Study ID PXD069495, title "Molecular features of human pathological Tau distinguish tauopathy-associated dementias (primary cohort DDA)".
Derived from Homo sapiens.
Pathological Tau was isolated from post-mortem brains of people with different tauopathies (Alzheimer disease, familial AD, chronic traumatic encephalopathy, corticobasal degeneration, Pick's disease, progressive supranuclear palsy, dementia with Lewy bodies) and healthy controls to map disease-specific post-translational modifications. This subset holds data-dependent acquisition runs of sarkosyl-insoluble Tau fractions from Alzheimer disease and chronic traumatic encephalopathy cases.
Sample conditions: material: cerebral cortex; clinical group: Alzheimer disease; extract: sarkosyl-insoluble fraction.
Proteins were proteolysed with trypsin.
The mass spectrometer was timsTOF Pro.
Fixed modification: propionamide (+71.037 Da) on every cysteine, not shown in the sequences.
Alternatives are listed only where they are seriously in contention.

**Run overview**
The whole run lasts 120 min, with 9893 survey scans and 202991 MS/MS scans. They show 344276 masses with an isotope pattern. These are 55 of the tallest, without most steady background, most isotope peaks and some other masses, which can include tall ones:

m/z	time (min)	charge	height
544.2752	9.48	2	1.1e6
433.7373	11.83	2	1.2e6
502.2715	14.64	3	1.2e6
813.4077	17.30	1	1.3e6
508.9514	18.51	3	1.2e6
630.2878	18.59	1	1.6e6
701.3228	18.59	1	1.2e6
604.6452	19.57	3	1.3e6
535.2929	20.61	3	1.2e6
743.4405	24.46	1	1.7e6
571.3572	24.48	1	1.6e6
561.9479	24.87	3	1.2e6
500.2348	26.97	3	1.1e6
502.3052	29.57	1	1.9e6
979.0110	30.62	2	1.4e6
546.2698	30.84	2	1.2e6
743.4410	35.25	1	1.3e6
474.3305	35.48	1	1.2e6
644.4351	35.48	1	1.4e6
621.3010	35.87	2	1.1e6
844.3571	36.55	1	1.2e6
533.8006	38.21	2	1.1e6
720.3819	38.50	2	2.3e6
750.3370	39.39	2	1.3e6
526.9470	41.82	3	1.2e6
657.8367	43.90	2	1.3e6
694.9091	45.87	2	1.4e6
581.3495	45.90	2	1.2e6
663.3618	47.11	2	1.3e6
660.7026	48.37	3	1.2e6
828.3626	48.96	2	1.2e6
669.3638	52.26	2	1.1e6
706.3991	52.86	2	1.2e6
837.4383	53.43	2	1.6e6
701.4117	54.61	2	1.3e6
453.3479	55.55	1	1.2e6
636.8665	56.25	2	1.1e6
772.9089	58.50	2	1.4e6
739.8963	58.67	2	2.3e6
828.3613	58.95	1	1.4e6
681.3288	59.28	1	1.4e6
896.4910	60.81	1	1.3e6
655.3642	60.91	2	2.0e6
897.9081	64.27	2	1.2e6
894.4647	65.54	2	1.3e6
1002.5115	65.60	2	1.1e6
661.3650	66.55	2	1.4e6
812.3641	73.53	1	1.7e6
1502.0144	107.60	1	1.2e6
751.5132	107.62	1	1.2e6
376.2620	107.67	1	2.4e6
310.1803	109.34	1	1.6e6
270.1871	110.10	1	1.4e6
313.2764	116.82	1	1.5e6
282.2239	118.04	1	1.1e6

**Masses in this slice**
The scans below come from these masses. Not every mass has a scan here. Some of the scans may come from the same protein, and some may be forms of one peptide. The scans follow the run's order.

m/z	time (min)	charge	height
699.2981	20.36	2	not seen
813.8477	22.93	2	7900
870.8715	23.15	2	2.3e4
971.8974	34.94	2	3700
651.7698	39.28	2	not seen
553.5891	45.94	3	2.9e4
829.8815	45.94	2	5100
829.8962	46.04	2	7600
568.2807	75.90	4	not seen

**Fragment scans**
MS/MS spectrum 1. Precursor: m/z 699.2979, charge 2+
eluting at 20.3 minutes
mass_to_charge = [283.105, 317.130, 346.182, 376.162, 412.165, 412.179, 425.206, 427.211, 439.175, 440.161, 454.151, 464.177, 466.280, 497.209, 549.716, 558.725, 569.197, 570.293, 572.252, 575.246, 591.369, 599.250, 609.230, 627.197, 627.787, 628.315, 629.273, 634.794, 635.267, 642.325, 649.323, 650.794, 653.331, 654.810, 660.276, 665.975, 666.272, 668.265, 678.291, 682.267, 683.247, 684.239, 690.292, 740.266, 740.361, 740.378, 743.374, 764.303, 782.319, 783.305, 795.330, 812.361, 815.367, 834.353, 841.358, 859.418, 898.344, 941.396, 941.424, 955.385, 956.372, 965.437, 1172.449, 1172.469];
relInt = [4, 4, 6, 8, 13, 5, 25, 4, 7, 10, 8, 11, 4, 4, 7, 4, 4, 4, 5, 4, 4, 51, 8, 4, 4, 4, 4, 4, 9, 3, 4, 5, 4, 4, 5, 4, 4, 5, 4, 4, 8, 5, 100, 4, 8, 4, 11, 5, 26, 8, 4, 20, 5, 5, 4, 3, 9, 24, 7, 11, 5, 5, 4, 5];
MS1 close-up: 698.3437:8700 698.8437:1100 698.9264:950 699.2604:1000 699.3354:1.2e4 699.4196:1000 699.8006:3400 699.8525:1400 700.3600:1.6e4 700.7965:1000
Possible peptides: {"QPGCENVCYDK": 0.99}
Assigned peaks:
425.206 → y3
439.175 → b4-H2O
440.161 → b4-NH3
549.716 → y8-NH3++
569.197 → b5-NH3
599.250 → y4
635.267 → y10++
682.267 → b6-H2O
683.247 → b6-NH3
690.292 → parent-H2O++
782.319 → b7-NH3
795.330 → y6-NH3
812.361 → y6
941.396 → y7
955.385 → b8-H2O
956.372 → b8-NH3
1172.469 → y9

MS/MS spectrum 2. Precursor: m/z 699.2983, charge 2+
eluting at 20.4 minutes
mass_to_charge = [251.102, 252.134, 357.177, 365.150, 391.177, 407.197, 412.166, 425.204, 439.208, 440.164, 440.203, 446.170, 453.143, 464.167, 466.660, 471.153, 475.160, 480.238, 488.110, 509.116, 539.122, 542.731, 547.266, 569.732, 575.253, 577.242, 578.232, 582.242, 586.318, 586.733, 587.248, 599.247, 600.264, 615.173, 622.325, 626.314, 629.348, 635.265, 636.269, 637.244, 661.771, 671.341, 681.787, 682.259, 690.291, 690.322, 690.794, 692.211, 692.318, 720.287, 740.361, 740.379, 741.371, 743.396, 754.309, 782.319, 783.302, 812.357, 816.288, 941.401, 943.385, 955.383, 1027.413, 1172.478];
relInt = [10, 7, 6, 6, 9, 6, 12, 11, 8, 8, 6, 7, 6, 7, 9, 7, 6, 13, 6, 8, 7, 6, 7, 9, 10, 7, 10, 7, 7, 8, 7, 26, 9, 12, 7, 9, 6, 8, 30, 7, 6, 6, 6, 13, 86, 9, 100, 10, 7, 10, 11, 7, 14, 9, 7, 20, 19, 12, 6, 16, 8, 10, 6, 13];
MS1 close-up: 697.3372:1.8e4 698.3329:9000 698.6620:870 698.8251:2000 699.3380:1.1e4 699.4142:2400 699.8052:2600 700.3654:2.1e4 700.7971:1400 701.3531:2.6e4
The same precursor as scan 1 and at about the same time. The peaks in common include scan 1's y3, y4, y6, y7, y9 and y10++.
Possible peptides: {"QPGCENVCYDK": 0.99}
Assigned peaks:
407.197 → y3-H2O
425.204 → y3
440.164 → b4-NH3
453.143 → int(CYD)
475.160 → int(GCEN)
578.232 → y9-NH3++
586.733 → y9++
599.247 → y4
635.265 → y10++
682.259 → b6-H2O
690.291 → parent-H2O++
690.794 → parent-H2O++ M+1
782.319 → b7-NH3
812.357 → y6
941.401 → y7
955.383 → b8-H2O
1172.478 → y9

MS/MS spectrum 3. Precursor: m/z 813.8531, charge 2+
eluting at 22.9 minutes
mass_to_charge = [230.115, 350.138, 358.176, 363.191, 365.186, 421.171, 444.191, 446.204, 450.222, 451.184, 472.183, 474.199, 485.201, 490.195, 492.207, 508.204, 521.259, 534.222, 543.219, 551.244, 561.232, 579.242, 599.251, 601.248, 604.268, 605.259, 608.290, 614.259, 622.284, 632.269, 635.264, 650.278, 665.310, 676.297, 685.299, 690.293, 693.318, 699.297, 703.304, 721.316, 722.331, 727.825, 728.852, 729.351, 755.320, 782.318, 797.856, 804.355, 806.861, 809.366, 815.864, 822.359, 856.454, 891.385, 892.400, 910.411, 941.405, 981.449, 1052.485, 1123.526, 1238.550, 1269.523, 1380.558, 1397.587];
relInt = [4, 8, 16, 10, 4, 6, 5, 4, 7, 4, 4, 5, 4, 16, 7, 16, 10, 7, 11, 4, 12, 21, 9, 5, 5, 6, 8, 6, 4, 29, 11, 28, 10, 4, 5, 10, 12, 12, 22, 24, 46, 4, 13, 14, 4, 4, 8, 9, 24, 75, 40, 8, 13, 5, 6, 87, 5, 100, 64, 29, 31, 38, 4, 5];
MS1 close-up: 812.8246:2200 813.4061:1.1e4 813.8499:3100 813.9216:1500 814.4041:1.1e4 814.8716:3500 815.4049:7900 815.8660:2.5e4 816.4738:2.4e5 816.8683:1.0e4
Against scan 2, this peptide measures about 229.11 Da heavier. Shared peaks include scan 2's y4, y7 and y10++.
Possible peptides: {"TQQPGCENVCYDK": 0.55}
Assigned peaks:
230.115 → b2
358.176 → b3
599.251 → y4
635.264 → y10++
690.293 → y11-H2O++
699.297 → y11++
941.405 → y7
1269.523 → y10
1380.558 → y11-NH3
1397.587 → y11

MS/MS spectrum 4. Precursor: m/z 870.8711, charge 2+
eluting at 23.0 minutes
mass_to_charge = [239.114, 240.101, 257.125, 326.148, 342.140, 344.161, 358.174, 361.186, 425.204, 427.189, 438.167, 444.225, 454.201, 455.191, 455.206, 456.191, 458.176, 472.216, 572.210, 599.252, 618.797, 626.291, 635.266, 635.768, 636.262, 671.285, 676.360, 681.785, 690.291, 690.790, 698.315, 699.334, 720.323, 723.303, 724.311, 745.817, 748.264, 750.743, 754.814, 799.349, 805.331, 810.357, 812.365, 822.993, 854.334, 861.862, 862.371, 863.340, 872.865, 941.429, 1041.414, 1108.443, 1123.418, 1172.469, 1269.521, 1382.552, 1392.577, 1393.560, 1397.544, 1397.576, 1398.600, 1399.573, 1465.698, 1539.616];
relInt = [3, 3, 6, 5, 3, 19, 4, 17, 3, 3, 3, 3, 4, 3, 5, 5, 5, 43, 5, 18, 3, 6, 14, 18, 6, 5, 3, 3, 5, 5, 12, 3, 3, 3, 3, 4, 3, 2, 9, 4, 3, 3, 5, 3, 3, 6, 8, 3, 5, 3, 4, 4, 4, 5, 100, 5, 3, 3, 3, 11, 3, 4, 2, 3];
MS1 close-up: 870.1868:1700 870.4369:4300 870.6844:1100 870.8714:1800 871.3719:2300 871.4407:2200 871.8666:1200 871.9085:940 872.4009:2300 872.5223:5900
Against scan 2, the neutral mass is about 343.15 Da heavier. Recurring here: scan 2's y3, y4, y6, y9 and y10++.
Possible peptides: {"NTQQPGCENVCYDK": 0.99}
Assigned peaks:
257.125 → int(QQ)
326.148 → b3-H2O
344.161 → b3
358.174 → int(TQQ)
425.204 → y3
454.201 → b4-H2O
455.191 → b4-NH3
472.216 → b4
599.252 → y4
626.291 → b6
635.266 → y10++
635.768 → y10++ M+1
671.285 → int(PGCENV)
690.291 → y11-H2O++
690.790 → y11-NH3++
698.315 → y5
754.814 → y12-NH3++
805.331 → y13-NH3++
812.365 → y6
861.862 → parent-H2O++
862.371 → parent-NH3++
1172.469 → y9
1269.521 → y10
1397.576 → y11

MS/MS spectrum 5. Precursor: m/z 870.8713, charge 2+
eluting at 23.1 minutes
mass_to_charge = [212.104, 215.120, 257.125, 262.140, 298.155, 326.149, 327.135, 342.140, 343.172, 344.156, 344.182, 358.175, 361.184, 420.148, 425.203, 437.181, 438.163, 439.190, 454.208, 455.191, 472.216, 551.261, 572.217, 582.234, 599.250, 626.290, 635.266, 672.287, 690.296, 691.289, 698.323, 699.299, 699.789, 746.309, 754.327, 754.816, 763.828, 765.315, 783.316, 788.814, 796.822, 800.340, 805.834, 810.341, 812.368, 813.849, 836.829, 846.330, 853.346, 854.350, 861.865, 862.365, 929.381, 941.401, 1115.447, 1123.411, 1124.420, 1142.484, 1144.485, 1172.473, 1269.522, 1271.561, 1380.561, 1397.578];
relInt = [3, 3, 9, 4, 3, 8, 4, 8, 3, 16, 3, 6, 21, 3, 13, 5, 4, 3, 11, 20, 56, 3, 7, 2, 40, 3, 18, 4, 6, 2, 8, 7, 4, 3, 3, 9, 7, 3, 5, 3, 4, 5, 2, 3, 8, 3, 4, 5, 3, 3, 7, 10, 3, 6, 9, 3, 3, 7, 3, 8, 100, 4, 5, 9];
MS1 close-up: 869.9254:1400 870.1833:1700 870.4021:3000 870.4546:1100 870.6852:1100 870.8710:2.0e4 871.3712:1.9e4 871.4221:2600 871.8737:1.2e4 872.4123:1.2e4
Same precursor as scan 4 and at about the same time. Recurring here: scan 4's y3, y4, y5, y6, y9, y10, y10++ and y11.
Possible peptides: {"NTQQPGCENVCYDK": 0.99}
Assigned peaks:
257.125 → int(QQ)
262.140 → y2
326.149 → b3-H2O
327.135 → b3-NH3
344.156 → b3
358.175 → int(TQQ)
425.203 → y3
454.208 → b4-H2O
455.191 → b4-NH3
472.216 → b4
551.261 → b5-H2O
572.217 → int(PGCEN)
599.250 → y4
626.290 → b6
635.266 → y10++
690.296 → y11-H2O++
698.323 → y5
699.299 → y11++
754.327 → y12-H2O++
754.816 → y12-NH3++
783.316 → b7-NH3
800.340 → b7
812.368 → y6
813.849 → y13++
861.865 → parent-H2O++
862.365 → parent-NH3++
929.381 → b8
941.401 → y7
1115.447 → y8
1142.484 → b10
1172.473 → y9
1269.522 → y10
1380.561 → y11-NH3
1397.578 → y11

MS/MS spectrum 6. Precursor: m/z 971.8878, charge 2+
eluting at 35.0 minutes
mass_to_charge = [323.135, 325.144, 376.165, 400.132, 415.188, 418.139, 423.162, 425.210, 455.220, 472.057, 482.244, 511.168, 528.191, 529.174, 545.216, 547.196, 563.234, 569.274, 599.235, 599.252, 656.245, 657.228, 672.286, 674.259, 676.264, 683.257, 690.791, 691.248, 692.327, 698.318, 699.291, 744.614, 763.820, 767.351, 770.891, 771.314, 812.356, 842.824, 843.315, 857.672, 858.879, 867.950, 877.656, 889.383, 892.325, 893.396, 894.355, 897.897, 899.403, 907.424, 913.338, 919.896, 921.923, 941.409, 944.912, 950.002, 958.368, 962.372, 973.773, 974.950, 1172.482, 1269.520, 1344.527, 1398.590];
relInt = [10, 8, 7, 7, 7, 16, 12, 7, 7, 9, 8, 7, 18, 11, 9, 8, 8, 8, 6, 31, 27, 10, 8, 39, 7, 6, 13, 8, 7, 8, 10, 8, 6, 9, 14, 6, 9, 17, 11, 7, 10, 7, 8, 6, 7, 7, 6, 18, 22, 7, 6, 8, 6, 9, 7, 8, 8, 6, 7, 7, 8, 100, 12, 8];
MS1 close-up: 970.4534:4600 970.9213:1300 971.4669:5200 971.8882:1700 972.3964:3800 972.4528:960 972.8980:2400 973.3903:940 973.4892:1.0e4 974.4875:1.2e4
Compared with scan 5, the neutral mass is about 202.03 Da heavier. Shared peaks include that scan's y3, y4, y5, y6, y7, y9, y10 and y11++. Moved by the same mass: scan 5's b4 to 674.259 (b5 here), b10 to 1344.527 (b11 here).
Possible peptides: {"[+27.9949]-CNTQQPGCENVCYDK": 0.75, "CNT[+27.9949]QQPGCENVCYDK": 0.10}
Positional isomers that this scan does not fully resolve.
Assigned peaks (best match):
400.132 → b3-H2O
418.139 → b3
425.210 → y3
528.191 → b4-H2O
529.174 → b4-NH3
599.252 → y4
656.245 → b5-H2O
657.228 → b5-NH3
674.259 → b5
690.791 → y11-NH3++
698.318 → y5
699.291 → y11++
771.314 → b6
812.356 → y6
941.409 → y7
1172.482 → y9
1269.520 → y10
1344.527 → b11

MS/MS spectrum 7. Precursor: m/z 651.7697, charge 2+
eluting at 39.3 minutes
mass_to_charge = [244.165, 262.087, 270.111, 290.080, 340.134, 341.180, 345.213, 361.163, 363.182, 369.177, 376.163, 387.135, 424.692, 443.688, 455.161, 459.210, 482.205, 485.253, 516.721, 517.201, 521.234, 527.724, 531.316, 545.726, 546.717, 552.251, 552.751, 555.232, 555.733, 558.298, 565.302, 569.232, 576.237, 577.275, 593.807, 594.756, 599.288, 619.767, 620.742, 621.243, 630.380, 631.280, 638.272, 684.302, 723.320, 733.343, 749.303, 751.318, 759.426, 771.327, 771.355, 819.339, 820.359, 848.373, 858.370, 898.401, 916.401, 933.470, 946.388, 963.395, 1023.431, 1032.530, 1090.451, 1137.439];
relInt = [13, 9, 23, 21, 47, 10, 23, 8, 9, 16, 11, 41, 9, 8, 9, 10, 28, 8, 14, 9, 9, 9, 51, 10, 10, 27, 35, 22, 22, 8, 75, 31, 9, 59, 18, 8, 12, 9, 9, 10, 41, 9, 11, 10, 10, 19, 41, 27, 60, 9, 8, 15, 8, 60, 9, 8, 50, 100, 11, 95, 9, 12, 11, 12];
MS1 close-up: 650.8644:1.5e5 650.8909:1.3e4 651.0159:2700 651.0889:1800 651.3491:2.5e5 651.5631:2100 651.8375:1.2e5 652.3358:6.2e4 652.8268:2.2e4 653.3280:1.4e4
Possible peptides: {"DPCPHQVDCF": 0.99}
Assigned peaks:
340.134 → y2
387.135 → b3
424.692 → b7++
455.161 → y3
482.205 → b8++
545.726 → y8++
569.232 → b9++
577.275 → int(PHQVD)
621.243 → b5
733.343 → int(PCPHQV)
749.303 → b6
751.318 → int(PHQVDC)
819.339 → y6
848.373 → b7
898.401 → y7-H2O
916.401 → y7
946.388 → b8-NH3
963.395 → b8
1090.451 → y8
1137.439 → b9

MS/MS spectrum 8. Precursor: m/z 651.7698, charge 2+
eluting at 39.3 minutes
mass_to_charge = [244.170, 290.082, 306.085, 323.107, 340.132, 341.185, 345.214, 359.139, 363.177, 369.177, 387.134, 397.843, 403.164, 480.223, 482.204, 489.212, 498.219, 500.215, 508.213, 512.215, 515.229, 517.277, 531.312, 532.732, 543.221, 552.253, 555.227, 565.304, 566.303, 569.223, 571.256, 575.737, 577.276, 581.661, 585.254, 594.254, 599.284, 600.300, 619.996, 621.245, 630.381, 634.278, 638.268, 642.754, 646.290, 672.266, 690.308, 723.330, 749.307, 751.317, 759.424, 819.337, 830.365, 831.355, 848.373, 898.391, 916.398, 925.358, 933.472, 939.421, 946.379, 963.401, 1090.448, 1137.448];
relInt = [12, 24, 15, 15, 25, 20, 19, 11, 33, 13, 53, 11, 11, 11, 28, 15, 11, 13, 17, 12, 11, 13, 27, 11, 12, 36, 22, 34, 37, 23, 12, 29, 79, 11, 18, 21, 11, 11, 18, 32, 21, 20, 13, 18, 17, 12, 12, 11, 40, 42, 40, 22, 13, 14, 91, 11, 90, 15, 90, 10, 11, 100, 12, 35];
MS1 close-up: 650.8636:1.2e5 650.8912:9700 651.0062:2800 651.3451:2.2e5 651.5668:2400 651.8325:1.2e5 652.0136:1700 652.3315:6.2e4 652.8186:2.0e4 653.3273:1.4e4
Same precursor as scan 7 and at about the same time. Recurring here: that scan's b7, b8, b8++, b9, b9++, y2, y7 and y8.
Possible peptides: {"DPCPHQVDCF": 0.99}
Assigned peaks:
290.082 → int(DC)
340.132 → y2
359.139 → a3
363.177 → int(PHQ)
387.134 → b3
480.223 → int(HQVD)
482.204 → b8++
569.223 → b9++
577.276 → int(PHQVD)
594.254 → y9++
621.245 → b5
634.278 → int(PCPHQ)
749.307 → b6
751.317 → int(PHQVDC)
830.365 → b7-H2O
848.373 → b7
898.391 → y7-H2O
916.398 → y7
946.379 → b8-NH3
963.401 → b8
1090.448 → y8
1137.448 → b9

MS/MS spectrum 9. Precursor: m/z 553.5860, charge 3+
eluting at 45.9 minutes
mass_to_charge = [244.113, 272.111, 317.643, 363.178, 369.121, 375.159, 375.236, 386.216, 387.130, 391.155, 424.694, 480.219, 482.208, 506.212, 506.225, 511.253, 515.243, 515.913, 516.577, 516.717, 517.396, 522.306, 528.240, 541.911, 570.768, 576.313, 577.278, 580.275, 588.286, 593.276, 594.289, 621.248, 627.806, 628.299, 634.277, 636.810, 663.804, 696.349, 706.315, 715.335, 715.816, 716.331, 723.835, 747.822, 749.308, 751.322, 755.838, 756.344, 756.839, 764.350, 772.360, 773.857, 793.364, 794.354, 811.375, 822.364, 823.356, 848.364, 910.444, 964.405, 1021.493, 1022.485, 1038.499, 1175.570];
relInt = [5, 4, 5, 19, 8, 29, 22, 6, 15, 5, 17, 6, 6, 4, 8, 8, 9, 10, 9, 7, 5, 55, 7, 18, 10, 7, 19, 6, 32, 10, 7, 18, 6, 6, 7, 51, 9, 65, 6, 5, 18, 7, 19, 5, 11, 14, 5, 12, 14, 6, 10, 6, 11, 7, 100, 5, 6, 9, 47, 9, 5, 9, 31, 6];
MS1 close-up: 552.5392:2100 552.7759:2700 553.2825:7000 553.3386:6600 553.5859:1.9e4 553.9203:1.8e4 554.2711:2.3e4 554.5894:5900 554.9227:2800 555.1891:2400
Compared with scan 8, the neutral mass is about 356.21 Da heavier. The peaks in common include scan 8's b3, b5, b6, b7 and b8++. Shifted by that mass, divided by the ion's charge: that scan's y2 to 696.349 (y5 here), y9++ to 772.360 (y12++ here).
Possible peptides: {"DPCPHQVDCFLSR": 0.99}
Assigned peaks:
363.178 → int(PHQ)
369.121 → b3-H2O
375.159 → b6++
375.236 → y3
387.130 → b3
424.694 → b7++
480.219 → int(HQVD)
482.208 → b8++
515.243 → y12+++
522.306 → y4
588.286 → y9++
621.248 → b5
627.806 → y10-H2O++
628.299 → y10-NH3++
634.277 → int(PCPHQ)
636.810 → y10++
696.349 → y5
715.335 → y11-NH3++
723.835 → y11++
749.308 → b6
751.322 → int(PHQVDC)
772.360 → y12++
793.364 → y6-H2O
794.354 → y6-NH3
811.375 → y6
848.364 → b7
910.444 → y7
1021.493 → y8-NH3
1038.499 → y8
1175.570 → y9

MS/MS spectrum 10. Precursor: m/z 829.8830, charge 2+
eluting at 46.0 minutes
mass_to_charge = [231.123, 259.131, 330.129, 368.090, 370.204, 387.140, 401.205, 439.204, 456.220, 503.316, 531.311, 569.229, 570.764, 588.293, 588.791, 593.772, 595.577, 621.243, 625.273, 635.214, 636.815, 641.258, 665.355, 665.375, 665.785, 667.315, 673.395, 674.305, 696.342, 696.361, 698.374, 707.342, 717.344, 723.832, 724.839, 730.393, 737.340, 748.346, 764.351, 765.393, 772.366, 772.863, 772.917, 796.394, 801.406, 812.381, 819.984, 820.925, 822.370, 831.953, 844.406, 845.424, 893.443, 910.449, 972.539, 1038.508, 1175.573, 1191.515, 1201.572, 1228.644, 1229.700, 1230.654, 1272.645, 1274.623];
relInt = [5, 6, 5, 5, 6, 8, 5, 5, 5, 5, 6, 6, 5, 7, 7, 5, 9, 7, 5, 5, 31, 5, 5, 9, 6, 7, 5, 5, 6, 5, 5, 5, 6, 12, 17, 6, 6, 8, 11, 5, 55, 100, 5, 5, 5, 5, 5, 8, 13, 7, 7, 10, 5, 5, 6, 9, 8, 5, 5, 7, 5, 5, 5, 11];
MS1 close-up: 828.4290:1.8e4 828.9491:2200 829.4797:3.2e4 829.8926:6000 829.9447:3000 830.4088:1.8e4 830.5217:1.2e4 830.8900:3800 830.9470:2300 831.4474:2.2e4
The same neutral mass as scan 9, in a different charge state and at about the same time. Recurring here: that scan's y5, y7, y8, y9, y9++, y10++, y11++ and y12++.
Possible peptides: {"DPCPHQVDCFLSR": 0.99}
Assigned peaks:
387.140 → b3
569.229 → b9++
588.293 → y9++
588.791 → y9++ M+1
621.243 → b5
636.815 → y10++
696.342 → y5
723.832 → y11++
772.366 → y12++
772.863 → y12++ M+1
910.449 → y7
1038.508 → y8
1175.573 → y9
1272.645 → y10

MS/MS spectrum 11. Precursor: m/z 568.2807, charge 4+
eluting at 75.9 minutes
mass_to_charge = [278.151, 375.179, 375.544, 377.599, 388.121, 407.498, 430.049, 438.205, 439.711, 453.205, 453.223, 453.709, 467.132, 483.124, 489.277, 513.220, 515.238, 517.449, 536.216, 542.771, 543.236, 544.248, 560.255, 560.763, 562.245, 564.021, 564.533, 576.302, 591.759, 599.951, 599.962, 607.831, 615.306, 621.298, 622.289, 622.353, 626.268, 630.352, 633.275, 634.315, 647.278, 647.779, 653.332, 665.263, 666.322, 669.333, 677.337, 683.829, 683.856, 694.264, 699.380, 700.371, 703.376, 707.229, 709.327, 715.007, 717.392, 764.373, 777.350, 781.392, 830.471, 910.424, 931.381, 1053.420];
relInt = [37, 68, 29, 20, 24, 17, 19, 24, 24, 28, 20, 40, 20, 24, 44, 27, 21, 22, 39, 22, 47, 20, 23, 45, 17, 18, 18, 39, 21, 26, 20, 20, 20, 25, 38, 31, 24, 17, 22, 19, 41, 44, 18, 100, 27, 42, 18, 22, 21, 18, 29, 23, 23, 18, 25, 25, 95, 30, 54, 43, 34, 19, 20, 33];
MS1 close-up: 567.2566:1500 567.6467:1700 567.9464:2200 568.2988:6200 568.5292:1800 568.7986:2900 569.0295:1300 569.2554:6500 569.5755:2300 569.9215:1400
Possible peptides: {"RDPCPHQVDCFLSRPTEK": 0.90}
Assigned peaks:
453.205 → b7++
489.277 → y8++
515.238 → a4
536.216 → int(VDCF)
543.236 → b4
560.255 → b9++
564.021 → parent-NH3++++
576.302 → y9++
630.352 → y5
647.278 → b10++
647.779 → b10++ M+1
699.380 → y6-H2O
700.371 → y6-NH3
717.392 → y6
777.350 → b6
830.471 → y7

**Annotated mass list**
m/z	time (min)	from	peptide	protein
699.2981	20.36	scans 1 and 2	QPGCENVCYDK	GJA1
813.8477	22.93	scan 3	TQQPGCENVCYDK (uncertain)	GJA1, if the peptide is right
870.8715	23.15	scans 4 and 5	NTQQPGCENVCYDK	GJA1
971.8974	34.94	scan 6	[+27.9949]-CNTQQPGCENVCYDK (site uncertain)	GJA1
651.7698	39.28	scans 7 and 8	DPCPHQVDCF	GJA1
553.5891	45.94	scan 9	DPCPHQVDCFLSR	GJA1
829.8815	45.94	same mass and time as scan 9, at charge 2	DPCPHQVDCFLSR	GJA1
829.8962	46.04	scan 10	DPCPHQVDCFLSR	GJA1
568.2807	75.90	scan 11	RDPCPHQVDCFLSRPTEK	GJA1

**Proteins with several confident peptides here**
- Scans 1, 2, 4, 5, 6, 7, 8, 9, 10 and 11: 6 peptides of Gap junction alpha-1 protein (GJA1, P17302). These scans cover residues 54-68 and 189-206 of its 382 residues. Scan 3 may belong here too.